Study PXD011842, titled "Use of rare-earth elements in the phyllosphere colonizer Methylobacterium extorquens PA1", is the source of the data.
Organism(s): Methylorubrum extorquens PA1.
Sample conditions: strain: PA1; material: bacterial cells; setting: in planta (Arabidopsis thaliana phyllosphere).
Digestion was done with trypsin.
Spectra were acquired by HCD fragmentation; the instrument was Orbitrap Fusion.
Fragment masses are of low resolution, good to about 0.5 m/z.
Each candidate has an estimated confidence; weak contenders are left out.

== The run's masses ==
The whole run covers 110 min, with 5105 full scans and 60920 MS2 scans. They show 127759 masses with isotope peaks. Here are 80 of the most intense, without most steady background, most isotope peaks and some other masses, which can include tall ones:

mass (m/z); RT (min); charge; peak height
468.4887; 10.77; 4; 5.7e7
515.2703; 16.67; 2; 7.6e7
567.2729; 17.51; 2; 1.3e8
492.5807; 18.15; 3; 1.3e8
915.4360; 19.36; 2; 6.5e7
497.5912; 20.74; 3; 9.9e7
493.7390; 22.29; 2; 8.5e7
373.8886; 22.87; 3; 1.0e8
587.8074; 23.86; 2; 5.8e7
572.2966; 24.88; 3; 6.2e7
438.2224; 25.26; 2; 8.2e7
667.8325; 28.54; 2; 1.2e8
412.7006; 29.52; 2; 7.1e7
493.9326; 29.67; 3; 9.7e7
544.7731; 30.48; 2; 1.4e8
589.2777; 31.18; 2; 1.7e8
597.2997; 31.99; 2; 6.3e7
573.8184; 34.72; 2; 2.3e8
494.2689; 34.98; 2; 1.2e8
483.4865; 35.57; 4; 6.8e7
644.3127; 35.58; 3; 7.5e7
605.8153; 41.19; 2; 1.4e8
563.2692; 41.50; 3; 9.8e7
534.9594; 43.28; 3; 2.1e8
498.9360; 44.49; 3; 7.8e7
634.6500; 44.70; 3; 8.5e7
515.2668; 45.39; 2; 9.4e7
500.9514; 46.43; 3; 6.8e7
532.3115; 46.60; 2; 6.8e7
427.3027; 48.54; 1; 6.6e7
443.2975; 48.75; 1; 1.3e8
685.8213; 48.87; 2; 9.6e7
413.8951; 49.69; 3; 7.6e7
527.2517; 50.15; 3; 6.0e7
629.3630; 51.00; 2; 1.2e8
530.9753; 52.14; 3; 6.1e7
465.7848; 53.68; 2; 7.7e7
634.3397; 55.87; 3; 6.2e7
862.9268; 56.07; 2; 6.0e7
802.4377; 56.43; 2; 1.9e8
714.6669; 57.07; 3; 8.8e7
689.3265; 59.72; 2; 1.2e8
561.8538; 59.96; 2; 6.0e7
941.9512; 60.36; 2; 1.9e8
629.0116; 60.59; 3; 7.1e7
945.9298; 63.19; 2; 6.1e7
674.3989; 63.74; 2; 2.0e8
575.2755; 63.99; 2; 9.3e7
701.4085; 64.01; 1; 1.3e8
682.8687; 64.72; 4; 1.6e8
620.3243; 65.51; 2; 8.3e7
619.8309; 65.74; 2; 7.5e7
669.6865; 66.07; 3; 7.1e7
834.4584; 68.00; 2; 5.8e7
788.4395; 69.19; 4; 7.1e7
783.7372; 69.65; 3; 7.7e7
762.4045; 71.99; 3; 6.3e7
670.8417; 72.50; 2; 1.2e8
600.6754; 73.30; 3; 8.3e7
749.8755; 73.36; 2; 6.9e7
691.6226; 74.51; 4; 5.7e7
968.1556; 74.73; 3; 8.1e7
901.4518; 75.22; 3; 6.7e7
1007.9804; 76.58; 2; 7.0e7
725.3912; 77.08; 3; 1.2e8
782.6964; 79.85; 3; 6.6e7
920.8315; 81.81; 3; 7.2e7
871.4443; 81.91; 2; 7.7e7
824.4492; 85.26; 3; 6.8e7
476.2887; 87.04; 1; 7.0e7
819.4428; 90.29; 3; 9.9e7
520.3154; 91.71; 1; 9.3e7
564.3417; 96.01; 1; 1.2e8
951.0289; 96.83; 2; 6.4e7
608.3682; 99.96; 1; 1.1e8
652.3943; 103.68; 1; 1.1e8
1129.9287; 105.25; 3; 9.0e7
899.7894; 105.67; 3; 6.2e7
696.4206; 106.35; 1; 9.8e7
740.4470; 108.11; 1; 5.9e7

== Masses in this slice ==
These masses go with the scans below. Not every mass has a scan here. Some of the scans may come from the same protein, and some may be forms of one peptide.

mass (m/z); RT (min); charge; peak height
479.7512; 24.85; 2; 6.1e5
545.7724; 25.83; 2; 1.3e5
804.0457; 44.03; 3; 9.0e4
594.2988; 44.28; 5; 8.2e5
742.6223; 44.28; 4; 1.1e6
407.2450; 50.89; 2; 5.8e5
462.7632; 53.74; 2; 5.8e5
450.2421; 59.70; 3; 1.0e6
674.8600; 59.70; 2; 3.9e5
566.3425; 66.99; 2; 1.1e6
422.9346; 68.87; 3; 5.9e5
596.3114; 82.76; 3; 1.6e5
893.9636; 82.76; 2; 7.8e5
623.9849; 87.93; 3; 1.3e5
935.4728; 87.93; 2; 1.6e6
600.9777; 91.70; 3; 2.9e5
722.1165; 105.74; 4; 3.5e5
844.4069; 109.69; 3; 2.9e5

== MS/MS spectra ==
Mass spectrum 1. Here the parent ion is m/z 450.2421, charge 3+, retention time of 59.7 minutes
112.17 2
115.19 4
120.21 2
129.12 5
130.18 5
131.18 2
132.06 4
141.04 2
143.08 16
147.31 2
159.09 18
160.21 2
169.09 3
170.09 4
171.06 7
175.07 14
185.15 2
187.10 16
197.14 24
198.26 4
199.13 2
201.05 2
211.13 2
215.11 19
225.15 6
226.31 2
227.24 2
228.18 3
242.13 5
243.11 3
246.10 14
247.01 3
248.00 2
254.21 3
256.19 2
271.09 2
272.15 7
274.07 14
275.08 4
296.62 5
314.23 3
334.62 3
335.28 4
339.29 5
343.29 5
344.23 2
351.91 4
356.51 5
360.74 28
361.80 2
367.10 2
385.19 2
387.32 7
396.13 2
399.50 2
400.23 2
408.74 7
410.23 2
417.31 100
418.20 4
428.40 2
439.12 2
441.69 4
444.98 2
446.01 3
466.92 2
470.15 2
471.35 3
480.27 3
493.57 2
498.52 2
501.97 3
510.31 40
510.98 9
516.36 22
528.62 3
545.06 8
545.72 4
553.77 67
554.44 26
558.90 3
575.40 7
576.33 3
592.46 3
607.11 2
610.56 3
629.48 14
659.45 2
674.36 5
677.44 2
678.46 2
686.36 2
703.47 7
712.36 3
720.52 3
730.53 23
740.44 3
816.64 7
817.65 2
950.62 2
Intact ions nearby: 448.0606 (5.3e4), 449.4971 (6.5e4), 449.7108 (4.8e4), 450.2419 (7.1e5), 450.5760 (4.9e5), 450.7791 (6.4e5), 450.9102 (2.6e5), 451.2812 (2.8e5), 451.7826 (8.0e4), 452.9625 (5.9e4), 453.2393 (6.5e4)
Peptide: ELSWLQFNRR [near certain]
Marked peaks: {"y1": 175.07, "y4": 592.46, "y5": 720.52, "y5 2+": 360.74, "y6 2+": 417.31, "y8 2+": 553.77, "y9 2+": 610.56, "b4": 516.36, "b5": 629.48, "a2": 215.11, "immonium W": 159.09}

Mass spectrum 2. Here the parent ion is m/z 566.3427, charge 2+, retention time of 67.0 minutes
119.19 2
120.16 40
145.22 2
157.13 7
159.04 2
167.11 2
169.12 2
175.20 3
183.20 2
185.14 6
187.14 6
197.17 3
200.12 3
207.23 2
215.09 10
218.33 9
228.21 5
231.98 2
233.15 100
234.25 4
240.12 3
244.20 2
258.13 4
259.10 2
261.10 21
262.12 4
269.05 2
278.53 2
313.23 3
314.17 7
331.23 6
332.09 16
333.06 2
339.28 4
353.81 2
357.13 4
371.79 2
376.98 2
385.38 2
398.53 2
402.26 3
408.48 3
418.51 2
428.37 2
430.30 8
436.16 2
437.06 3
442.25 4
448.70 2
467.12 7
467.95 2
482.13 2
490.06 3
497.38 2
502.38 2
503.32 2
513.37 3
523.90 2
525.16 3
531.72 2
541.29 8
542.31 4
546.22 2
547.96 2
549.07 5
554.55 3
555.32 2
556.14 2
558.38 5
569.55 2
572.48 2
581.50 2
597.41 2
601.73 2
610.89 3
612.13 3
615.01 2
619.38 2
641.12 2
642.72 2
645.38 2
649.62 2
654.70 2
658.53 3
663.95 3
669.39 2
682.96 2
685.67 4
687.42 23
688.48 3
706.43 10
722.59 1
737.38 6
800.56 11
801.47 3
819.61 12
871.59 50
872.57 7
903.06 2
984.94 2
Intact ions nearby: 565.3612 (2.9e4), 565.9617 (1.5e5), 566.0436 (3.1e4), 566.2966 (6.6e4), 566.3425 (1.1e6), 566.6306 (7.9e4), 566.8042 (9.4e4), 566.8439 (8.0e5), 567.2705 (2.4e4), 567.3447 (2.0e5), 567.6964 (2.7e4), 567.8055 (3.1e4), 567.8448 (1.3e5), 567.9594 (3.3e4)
Peptide: FIAIEQVIAK [near certain]
Marked peaks: {"y2": 218.33, "y3": 331.23, "y4": 430.30, "y5": 558.38, "y6": 687.42, "y7": 800.56, "y8": 871.59, "b2": 261.10, "b3": 332.09, "y2-H2O": 200.12, "y3-H2O": 313.23, "y5-NH3": 541.29, "y6-H2O": 669.39, "a2": 233.15, "y5-NH3 M+1": 542.31, "y6 M+1": 688.48, "y8 M+1": 872.57}

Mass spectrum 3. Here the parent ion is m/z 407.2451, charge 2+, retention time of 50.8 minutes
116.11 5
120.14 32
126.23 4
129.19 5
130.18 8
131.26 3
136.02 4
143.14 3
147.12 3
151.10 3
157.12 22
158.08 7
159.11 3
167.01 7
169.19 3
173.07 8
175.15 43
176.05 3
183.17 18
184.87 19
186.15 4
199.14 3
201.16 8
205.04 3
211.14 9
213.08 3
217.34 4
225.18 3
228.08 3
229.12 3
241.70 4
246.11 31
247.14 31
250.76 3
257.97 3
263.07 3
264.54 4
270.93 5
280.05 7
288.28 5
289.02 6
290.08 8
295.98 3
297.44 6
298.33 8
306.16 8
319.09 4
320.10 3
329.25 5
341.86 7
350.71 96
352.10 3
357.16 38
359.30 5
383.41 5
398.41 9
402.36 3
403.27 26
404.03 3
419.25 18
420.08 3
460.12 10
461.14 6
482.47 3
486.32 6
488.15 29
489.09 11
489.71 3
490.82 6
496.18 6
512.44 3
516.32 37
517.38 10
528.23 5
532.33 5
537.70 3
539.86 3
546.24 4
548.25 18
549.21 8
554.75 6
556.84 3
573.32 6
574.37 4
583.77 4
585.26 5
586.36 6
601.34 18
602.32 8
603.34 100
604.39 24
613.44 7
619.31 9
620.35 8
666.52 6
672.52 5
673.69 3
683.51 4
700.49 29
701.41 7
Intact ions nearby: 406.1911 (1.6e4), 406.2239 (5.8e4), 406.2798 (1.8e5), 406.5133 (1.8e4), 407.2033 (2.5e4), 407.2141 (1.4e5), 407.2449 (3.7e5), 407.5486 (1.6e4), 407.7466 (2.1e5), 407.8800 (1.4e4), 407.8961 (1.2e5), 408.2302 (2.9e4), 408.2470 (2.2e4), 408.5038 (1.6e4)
Peptide: LPSLLDR [near certain]
Marked peaks: {"y1": 175.15, "y2": 290.08, "y3": 403.27, "y4": 516.32, "y5": 603.34, "y6": 700.49, "y6 2+": 350.71, "b2": 211.14, "y1-H2O": 157.12, "y5-NH3": 586.36, "a2": 183.17, "parent-H2O 2+": 398.41, "y4 M+1": 517.38, "y5 M+1": 604.39, "y6 M+1": 701.41}

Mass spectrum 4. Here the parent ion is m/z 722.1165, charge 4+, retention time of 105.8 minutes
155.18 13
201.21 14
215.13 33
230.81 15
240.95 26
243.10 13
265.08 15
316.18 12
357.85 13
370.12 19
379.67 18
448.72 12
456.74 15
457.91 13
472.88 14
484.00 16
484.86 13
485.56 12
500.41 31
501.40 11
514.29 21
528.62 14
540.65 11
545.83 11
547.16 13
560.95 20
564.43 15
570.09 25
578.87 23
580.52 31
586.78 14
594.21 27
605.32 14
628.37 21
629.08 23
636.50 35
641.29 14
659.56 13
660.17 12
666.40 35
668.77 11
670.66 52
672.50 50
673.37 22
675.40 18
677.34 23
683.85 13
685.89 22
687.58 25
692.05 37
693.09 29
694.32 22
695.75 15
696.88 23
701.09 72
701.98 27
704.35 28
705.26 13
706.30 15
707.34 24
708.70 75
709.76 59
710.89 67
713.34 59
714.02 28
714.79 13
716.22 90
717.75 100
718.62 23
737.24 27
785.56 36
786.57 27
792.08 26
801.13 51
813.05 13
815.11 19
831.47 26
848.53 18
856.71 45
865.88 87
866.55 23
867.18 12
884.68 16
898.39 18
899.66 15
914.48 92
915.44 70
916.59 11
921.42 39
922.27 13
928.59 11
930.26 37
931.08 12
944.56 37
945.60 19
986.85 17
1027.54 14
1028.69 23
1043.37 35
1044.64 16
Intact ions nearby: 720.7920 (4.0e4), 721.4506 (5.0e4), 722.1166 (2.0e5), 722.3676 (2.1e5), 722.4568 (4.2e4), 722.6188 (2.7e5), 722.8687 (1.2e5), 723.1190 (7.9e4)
Peptide: VVRDSDLEIEEEAEDLVLHFESAIK [near certain]
Marked peaks: {"y5": 547.16, "y7": 831.47, "y8": 944.56, "y9": 1043.37, "y11 2+": 636.50, "y12 2+": 701.09, "y14 2+": 801.13, "y16 2+": 930.26, "y17 2+": 986.85, "b6": 672.50, "b7": 785.56, "b8": 914.48, "b9": 1027.54, "b10 2+ or y10 2+": 578.87, "y15 2+ or b15 2+": 865.88, "parent-H2O 4+": 717.75, "b6 M+1": 673.37, "y8 M+1": 945.60}

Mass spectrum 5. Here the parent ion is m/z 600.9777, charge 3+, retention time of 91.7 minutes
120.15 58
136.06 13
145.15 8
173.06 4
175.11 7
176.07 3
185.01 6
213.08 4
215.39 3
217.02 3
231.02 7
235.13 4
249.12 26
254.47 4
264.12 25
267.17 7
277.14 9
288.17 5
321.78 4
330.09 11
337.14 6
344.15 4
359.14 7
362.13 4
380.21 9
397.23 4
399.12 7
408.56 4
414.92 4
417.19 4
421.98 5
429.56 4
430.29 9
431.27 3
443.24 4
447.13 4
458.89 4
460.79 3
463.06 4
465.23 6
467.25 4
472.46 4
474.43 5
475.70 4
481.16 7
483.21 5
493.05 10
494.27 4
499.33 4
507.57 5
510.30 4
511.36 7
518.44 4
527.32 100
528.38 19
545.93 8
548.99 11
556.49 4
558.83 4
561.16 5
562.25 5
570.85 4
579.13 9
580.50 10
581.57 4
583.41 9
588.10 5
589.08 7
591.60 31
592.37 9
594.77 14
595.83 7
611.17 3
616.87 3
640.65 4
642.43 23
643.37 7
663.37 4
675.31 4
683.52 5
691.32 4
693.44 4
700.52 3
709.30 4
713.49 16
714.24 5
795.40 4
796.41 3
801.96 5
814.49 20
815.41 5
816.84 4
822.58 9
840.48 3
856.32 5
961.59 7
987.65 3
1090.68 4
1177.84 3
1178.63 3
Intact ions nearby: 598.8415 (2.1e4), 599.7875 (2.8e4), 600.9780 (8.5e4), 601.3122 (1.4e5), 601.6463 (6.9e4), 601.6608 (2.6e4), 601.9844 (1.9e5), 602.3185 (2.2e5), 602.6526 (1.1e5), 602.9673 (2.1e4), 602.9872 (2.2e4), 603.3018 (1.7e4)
Peptide: IYTDLSFFTADPAIAR [near certain]
Marked peaks: {"y1": 175.11, "y4": 430.29, "y5": 527.32, "y5 2+": 264.12, "y6": 642.43, "y7": 713.49, "y8": 814.49, "y9": 961.59, "b2": 277.14, "b6": 693.44, "b7": 840.48, "b10 2+": 580.50, "y5-NH3": 510.30, "b6-H2O": 675.31, "a2": 249.12, "immonium F": 120.15, "immonium Y": 136.06, "y4 M+1": 431.27, "y5 M+1": 528.38, "y6 M+1": 643.37, "y8 M+1": 815.41}

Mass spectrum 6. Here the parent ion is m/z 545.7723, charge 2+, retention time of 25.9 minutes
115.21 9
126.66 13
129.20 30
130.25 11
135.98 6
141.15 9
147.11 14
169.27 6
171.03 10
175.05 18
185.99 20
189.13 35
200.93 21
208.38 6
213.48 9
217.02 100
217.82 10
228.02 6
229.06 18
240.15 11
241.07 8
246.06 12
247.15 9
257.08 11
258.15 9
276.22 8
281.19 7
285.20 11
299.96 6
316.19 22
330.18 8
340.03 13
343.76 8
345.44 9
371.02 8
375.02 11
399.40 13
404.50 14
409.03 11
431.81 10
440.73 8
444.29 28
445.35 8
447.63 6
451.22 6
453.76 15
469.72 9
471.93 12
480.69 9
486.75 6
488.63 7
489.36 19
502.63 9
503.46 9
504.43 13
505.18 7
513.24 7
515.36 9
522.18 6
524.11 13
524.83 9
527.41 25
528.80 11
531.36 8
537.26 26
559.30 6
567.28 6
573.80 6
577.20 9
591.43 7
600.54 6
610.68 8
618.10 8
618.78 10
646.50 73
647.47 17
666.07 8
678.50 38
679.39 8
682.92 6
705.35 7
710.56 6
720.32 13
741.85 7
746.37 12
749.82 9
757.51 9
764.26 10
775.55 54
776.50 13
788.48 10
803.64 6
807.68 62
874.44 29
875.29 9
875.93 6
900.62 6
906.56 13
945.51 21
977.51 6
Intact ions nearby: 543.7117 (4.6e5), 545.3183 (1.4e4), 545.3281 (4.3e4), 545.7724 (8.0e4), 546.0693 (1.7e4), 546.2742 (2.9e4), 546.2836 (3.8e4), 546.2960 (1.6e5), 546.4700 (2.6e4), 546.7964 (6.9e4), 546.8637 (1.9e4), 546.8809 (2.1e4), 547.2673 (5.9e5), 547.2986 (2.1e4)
Peptide: SEVESDVVAR [near certain]
Marked peaks: {"y1": 175.05, "y2": 246.06, "y3": 345.44, "y4": 444.29, "y5": 559.30, "y6": 646.50, "y7": 775.55, "y8": 874.44, "b2": 217.02, "b3": 316.19, "b7": 746.37, "a2": 189.13, "y6 M+1": 647.47, "y7 M+1": 776.50, "y8 M+1": 875.29}

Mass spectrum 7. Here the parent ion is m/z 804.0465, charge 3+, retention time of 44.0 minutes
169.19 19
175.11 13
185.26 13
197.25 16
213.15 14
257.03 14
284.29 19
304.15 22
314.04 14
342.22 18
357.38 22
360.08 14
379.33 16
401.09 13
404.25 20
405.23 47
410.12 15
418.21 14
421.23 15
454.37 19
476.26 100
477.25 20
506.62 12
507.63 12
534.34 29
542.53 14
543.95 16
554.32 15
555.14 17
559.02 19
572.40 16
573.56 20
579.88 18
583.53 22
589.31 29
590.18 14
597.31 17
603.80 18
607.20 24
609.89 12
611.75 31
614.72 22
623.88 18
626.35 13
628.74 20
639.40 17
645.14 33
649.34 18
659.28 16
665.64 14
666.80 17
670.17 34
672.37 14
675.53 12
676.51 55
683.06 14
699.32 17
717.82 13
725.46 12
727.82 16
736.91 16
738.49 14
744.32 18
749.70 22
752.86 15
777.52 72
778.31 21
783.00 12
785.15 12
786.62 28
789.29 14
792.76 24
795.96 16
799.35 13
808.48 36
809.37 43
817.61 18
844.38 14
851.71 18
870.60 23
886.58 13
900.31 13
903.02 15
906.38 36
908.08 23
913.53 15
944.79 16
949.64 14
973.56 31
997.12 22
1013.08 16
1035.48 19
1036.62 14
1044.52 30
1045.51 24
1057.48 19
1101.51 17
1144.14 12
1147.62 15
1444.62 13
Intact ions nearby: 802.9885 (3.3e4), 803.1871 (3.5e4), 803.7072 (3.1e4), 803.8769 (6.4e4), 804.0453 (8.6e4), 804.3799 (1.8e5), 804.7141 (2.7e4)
Peptide: SDVVARDTEATETEETSLATER [near certain]
Marked peaks: {"y1": 175.11, "y2": 304.15, "y3": 405.23, "y4": 476.26, "y5": 589.31, "y6": 676.51, "y7": 777.52, "y8": 906.38, "y9": 1035.48, "b8": 844.38, "b9": 973.56, "b10": 1044.52, "b11 2+": 573.56, "b14 2+": 752.86, "b15 2+": 817.61, "b15-H2O 2+": 808.48, "y4 M+1": 477.25, "y5 M+1": 590.18, "y9 M+1": 1036.62, "b10 M+1": 1045.51}

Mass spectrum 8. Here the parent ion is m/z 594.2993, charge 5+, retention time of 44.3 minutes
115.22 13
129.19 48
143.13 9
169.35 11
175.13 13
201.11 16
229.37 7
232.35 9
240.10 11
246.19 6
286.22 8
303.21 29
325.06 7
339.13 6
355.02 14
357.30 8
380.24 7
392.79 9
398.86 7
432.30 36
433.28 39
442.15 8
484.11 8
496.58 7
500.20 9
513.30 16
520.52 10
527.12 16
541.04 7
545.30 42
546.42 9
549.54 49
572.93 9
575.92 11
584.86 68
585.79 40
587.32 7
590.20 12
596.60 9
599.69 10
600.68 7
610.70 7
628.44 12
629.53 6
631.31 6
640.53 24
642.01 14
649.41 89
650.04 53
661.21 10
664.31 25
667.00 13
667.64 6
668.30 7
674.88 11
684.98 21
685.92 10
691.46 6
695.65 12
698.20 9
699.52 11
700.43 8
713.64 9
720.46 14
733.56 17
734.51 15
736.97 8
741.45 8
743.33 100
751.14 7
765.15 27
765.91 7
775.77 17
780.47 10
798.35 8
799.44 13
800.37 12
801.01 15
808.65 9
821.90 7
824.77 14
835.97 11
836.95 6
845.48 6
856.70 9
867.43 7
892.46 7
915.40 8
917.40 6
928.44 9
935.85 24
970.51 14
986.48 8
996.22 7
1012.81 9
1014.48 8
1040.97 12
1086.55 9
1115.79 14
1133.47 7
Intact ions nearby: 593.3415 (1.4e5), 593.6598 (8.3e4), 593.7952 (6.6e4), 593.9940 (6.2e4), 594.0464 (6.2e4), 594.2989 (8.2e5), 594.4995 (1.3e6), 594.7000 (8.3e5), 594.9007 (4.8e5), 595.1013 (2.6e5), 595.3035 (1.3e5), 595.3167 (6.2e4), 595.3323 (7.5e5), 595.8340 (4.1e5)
Peptide: AAEKPSEADAKVESDAAEAAREPVLEAGR [near certain]
Marked peaks: {"y1": 175.13, "y2": 232.35, "y3": 303.21, "y4": 432.30, "y5": 545.30, "y7": 741.45, "y10 2+": 549.54, "y11 2+": 584.86, "y12 2+": 649.41, "y14 2+": 720.46, "y19 3+": 667.00, "y24 3+": 824.77, "b2": 143.13, "b7 2+": 357.30, "b8 2+": 392.79, "b10": 970.51, "b15 2+": 765.15, "b17 2+": 835.97, "b22 3+": 743.33, "y3-NH3": 286.22, "a2": 115.22, "y18 2+ or b19 2+": 935.85, "y5 M+1": 546.42}

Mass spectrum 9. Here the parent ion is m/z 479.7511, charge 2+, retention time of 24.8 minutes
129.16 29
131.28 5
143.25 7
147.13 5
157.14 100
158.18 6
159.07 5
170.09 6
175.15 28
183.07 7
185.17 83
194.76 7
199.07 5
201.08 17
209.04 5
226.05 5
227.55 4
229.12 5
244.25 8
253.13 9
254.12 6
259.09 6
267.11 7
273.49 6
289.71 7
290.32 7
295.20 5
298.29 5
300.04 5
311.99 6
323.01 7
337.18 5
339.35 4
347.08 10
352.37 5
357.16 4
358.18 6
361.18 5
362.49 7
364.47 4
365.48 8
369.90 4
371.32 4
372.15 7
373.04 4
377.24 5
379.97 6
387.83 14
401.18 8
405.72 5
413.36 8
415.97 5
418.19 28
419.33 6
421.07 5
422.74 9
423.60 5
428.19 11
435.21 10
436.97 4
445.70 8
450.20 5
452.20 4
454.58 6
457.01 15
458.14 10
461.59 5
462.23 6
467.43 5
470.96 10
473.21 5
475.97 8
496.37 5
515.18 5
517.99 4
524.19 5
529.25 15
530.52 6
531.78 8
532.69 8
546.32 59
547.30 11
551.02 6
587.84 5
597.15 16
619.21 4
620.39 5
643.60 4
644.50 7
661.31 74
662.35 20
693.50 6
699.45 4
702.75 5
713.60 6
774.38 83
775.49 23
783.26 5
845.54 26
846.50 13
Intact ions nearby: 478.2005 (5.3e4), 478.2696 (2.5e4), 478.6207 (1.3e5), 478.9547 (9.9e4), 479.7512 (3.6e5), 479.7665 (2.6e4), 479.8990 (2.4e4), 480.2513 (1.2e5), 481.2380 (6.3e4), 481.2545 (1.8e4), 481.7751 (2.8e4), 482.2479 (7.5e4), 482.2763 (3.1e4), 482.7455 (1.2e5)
Peptide: LALDQQDR [near certain]
Marked peaks: {"y1": 175.15, "y3": 418.19, "y4": 546.32, "y5": 661.31, "y6": 774.38, "y6 2+": 387.83, "y7": 845.54, "b2": 185.17, "b3": 298.29, "b4": 413.36, "y3-NH3": 401.18, "y4-NH3": 529.25, "a2 or y1-H2O": 157.14, "parent-H2O 2+": 470.96, "y3 M+1": 419.33, "y4 M+1": 547.30, "y5 M+1": 662.35, "y6 M+1": 775.49, "y7 M+1": 846.50}

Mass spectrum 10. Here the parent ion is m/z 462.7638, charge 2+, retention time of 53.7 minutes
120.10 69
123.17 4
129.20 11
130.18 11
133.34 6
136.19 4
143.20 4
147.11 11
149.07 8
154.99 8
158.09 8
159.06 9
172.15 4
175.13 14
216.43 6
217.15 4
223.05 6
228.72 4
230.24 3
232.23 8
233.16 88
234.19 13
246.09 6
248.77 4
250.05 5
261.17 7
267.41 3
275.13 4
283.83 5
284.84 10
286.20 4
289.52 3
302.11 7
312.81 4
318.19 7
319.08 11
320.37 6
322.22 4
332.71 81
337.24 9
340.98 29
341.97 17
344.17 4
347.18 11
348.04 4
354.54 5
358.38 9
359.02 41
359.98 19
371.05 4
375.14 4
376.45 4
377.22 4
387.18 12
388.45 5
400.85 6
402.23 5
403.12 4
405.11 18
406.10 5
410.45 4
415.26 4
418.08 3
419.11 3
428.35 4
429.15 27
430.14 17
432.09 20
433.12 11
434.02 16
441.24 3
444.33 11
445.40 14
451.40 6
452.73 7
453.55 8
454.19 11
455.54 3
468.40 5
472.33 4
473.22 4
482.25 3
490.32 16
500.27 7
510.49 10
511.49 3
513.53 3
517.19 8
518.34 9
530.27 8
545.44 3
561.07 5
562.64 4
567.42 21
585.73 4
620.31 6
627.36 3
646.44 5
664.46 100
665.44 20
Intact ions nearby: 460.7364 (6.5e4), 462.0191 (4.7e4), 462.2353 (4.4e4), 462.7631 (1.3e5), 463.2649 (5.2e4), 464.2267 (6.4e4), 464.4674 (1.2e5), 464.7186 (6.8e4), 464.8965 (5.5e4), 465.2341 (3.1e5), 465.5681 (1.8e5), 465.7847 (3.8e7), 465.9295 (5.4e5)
Peptide: LFPGYSLK [toss-up] or LFPGYLSK [long shot]
These differ by one swap of neighbours.
Marked peaks (first sequence): {"y1": 147.11, "y3": 347.18, "y4": 510.49, "y5": 567.42, "y6": 664.46, "y6 2+": 332.71, "b2": 261.17, "b3": 358.38, "b4": 415.26, "y1-H2O": 129.20, "y1-NH3": 130.18, "y6-H2O": 646.44, "a2": 233.16, "immonium F": 120.10, "immonium Y": 136.19, "y4 M+1": 511.49}

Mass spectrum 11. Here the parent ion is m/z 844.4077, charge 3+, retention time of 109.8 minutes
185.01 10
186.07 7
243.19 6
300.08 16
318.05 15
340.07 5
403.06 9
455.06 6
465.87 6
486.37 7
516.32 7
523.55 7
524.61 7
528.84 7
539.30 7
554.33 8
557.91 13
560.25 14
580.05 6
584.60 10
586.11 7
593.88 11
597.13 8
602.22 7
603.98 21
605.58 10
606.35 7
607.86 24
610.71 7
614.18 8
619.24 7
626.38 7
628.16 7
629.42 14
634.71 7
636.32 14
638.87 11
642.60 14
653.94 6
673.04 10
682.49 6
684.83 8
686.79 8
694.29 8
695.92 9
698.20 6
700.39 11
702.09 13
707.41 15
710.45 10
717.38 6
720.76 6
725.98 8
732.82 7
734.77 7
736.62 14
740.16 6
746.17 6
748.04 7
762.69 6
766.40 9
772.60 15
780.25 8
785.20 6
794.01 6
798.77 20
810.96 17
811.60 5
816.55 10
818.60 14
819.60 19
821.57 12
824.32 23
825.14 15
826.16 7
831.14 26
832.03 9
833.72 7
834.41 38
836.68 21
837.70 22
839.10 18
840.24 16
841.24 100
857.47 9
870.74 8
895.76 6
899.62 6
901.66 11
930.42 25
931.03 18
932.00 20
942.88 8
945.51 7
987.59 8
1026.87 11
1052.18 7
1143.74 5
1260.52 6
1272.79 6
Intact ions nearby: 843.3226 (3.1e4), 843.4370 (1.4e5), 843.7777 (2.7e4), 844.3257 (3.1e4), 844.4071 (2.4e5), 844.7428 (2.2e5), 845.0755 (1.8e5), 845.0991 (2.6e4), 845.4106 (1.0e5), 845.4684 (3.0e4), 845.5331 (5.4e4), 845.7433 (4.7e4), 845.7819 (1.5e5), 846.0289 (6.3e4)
Compared with scan 4, this peptide measures about 354.24 Da lighter. The peaks in common include that scan's y7 and y11 2+. Shifted by that mass: that scan's b6 to 318.05 (b3 here), b9 to 673.04 (b6 here).
Peptide: DSDLEIEEEAEDLVLHFESAIK [very likely]
Marked peaks: {"y6": 694.29, "y7": 831.14, "y11 2+": 636.32, "y13 2+": 736.62, "b3": 318.05, "b6": 673.04, "b8": 931.03, "y7 M+1": 832.03}

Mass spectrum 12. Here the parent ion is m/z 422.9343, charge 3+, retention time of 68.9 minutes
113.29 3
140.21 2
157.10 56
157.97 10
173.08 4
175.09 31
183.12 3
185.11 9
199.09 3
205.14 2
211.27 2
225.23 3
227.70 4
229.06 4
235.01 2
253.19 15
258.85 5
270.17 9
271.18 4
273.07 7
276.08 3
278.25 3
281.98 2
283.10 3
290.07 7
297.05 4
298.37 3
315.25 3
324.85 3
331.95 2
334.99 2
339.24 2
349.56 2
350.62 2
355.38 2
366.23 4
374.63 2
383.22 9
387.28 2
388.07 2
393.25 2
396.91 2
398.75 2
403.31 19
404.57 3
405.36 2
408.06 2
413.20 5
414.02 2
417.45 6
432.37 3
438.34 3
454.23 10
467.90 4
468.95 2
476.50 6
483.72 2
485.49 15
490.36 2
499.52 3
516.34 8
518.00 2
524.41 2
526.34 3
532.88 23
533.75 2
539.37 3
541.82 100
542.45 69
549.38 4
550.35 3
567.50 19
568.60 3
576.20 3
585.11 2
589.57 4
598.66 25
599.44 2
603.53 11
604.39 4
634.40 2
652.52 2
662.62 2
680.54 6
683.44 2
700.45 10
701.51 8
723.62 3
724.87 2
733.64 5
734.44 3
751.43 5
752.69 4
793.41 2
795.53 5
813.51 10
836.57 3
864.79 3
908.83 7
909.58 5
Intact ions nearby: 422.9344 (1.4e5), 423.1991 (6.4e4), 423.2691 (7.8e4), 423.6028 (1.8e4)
Compared with scan 3, the neutral mass is about 453.31 Da heavier. Shared peaks include scan 3's y1, y2, y3, y4, y5 and y6.
Peptide: ALIRLPSLLDR [near certain]
Marked peaks: {"y1": 175.09, "y2": 290.07, "y3": 403.31, "y4": 516.34, "y5": 603.53, "y6": 700.45, "y7": 813.51, "y8 2+": 485.49, "y9 2+": 541.82, "y10 2+": 598.66, "b2": 185.11, "b3": 298.37, "b4": 454.23, "b5": 567.50, "b7": 751.43, "y9-H2O 2+": 532.88, "a3": 270.17, "a2 or y1-H2O": 157.10, "b5 M+1": 568.60, "y5 M+1": 604.39}

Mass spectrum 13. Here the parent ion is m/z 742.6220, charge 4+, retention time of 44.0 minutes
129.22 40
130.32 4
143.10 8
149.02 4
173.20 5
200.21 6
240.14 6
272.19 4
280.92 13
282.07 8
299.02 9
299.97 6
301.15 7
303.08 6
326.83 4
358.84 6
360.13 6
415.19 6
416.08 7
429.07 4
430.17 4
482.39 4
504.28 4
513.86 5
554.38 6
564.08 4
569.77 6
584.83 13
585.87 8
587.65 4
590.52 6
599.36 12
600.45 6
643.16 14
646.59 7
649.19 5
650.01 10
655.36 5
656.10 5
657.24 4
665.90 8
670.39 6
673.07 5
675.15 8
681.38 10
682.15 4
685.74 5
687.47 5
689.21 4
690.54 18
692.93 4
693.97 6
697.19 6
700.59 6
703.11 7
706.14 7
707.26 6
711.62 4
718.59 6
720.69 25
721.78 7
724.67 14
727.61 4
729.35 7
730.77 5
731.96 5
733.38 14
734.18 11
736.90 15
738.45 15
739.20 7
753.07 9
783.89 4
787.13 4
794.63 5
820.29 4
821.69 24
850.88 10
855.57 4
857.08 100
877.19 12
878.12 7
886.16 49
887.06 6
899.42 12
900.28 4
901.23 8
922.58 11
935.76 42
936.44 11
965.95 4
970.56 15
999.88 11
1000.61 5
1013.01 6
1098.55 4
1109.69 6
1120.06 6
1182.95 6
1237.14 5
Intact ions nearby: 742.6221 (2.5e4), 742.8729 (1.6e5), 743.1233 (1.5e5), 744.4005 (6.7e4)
The same neutral mass as scan 8, at another charge and at about the same time. Recurring here: scan 8's b2, b10, y3, y11 2+ and y14 2+.
Peptide: AAEKPSEADAKVESDAAEAAREPVLEAGR [near certain]
Marked peaks: {"y3": 303.08, "y11 2+": 584.83, "y14 2+": 720.69, "y16 2+": 821.69, "y17 2+": 886.16, "y18 2+": 935.76, "y19 2+": 999.88, "y20 3+": 690.54, "y25 3+": 857.08, "b2": 143.10, "b3": 272.19, "b9": 899.42, "b10": 970.56, "b11": 1098.55, "b12 2+": 599.36, "y17-H2O 2+": 877.19, "parent-H2O 4+": 738.45, "b9 M+1": 900.28}

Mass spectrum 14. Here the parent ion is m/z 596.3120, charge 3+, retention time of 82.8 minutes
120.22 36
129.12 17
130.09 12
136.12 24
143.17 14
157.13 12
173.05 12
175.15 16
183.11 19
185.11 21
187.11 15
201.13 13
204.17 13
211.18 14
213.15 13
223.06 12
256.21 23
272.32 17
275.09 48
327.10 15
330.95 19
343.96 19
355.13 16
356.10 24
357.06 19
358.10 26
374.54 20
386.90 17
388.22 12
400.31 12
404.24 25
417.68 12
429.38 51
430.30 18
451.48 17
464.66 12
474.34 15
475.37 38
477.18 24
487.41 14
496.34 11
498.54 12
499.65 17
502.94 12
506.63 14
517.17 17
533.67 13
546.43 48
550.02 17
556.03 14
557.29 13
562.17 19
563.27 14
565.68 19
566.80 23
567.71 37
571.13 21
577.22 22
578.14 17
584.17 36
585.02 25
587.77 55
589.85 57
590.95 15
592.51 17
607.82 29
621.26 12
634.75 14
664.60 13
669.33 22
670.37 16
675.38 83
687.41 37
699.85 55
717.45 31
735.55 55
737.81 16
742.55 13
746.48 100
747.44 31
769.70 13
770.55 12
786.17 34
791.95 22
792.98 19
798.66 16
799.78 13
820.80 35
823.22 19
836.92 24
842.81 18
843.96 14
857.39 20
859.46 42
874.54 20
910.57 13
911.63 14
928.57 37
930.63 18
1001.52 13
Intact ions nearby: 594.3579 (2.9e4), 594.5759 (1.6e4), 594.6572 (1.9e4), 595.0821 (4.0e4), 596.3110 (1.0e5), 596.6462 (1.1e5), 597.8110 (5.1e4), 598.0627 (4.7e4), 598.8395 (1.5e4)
Peptide: TSSNSPIVAALAEAAEAGK [near certain]
Marked peaks: {"y2": 204.17, "y3": 275.09, "y4": 404.24, "y5": 475.37, "y6": 546.43, "y7": 675.38, "y8": 746.48, "y9": 859.46, "y10": 930.63, "y11": 1001.52, "y15 2+": 699.85, "b5": 477.18, "b7": 687.41, "b9": 857.39, "b9 2+": 429.38, "b10": 928.57, "b18 2+": 820.80, "b7-H2O": 669.33, "b6-NH3 or b12 2+": 557.29, "y8 M+1": 747.44}

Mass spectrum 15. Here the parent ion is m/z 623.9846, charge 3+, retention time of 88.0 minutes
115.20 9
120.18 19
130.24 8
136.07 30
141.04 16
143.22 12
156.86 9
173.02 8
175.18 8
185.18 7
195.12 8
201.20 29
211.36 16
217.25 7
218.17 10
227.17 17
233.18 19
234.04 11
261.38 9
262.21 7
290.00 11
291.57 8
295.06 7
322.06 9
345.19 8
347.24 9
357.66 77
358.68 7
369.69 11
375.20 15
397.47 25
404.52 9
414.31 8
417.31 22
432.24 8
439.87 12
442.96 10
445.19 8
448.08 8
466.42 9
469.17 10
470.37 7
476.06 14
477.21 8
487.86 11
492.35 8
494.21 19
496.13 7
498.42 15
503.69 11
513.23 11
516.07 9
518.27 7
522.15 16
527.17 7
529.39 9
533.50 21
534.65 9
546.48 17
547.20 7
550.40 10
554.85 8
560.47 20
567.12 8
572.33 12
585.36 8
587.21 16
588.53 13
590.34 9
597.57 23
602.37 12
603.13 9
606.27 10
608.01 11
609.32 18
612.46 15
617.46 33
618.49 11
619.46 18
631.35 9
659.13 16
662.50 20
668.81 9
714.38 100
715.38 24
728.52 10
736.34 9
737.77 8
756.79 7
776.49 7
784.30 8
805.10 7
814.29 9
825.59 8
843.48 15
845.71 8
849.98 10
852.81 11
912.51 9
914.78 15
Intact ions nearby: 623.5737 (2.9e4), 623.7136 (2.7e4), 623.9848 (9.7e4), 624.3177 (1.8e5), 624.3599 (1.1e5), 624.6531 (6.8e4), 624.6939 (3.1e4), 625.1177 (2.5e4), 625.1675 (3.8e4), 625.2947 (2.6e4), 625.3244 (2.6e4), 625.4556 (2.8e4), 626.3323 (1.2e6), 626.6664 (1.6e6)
Peptide: IFNFITGYAEPAELER [near certain]
Marked peaks: {"y1": 175.18, "y3": 417.31, "y4": 546.48, "y5": 617.46, "y6": 714.38, "y6 2+": 357.66, "y7": 843.48, "b3": 375.20, "b6": 736.34, "b7-NH3": 776.49, "a2": 233.18, "a3": 347.24, "immonium F": 120.18, "immonium Y": 136.07, "y6 M+1": 715.38}

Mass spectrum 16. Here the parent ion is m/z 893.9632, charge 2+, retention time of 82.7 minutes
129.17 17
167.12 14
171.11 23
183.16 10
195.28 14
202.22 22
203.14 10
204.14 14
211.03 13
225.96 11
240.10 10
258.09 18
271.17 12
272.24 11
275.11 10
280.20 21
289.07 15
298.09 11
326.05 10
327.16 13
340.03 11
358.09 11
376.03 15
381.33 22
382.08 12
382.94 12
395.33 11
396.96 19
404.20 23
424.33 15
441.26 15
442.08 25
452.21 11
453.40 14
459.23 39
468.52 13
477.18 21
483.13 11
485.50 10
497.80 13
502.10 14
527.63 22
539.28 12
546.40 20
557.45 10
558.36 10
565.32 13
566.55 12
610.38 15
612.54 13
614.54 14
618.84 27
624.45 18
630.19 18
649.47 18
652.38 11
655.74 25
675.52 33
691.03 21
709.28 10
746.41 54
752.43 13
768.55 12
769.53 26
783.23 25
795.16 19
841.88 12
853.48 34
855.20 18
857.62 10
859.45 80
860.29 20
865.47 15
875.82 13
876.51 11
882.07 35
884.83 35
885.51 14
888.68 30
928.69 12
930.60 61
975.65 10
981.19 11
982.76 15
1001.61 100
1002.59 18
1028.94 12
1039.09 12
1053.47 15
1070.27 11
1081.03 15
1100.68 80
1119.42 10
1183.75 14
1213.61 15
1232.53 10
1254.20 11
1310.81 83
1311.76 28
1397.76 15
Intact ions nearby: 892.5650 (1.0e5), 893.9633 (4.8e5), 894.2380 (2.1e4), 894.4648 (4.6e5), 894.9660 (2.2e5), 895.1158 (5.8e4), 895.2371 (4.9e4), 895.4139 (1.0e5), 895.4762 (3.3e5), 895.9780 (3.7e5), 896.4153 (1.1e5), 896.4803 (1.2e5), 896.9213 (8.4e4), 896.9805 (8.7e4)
The same neutral mass as scan 14, at another charge and at about the same time. Shared peaks include that scan's y3, y4, y6, y7, y8, y9, y10 and y11.
Peptide: TSSNSPIVAALAEAAEAGK [near certain]
Marked peaks: {"y2": 204.14, "y3": 275.11, "y4": 404.20, "y6": 546.40, "y7": 675.52, "y8": 746.41, "y9": 859.45, "y10": 930.60, "y11": 1001.61, "y12": 1100.68, "y14": 1310.81, "y15": 1397.76, "b5": 477.18, "b9": 857.62, "b10": 928.69, "y1-H2O": 129.17, "b2-H2O": 171.11, "b3-H2O": 258.09, "b5-H2O": 459.23, "b8-H2O": 768.55, "b8-NH3": 769.53, "parent-H2O 2+": 884.83, "y9 M+1": 860.29, "y11 M+1": 1002.59, "y14 M+1": 1311.76}

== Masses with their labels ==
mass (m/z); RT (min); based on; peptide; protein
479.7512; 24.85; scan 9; LALDQQDR; ppk
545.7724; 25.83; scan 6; SEVESDVVAR; ppk
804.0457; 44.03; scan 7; SDVVARDTEATETEETSLATER; ppk
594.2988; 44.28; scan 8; AAEKPSEADAKVESDAAEAAREPVLEAGR; ppk
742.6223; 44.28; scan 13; AAEKPSEADAKVESDAAEAAREPVLEAGR; ppk
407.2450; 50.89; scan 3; LPSLLDR; ppk
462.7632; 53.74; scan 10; LFPGYSLK (uncertain); ppk, if the peptide is right
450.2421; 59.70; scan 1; ELSWLQFNRR; ppk
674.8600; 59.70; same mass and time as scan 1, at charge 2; ELSWLQFNRR; ppk
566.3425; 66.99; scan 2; FIAIEQVIAK; ppk
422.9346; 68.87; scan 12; ALIRLPSLLDR; ppk
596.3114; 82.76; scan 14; TSSNSPIVAALAEAAEAGK; ppk
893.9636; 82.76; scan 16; TSSNSPIVAALAEAAEAGK; ppk
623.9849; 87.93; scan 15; IFNFITGYAEPAELER; ppk
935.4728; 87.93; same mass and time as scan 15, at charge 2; IFNFITGYAEPAELER; ppk
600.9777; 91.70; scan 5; IYTDLSFFTADPAIAR; ppk
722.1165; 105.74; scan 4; VVRDSDLEIEEEAEDLVLHFESAIK; ppk
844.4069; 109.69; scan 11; DSDLEIEEEAEDLVLHFESAIK; ppk

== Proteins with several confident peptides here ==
- Scans 1, 2, 3, 4, 5, 6, 7, 8, 9, 11, 12, 13, 14, 15 and 16: 13 peptides of Polyphosphate kinase (ppk, A0A1S1P539, Methylorubrum extorquens). These scans cover residues 2-27, 50-78, 91-100, 169-176, 253-263, 278-287, 306-330, 452-470, 543-558 and 563-578 of its 788 residues. Scan 10 may belong here too.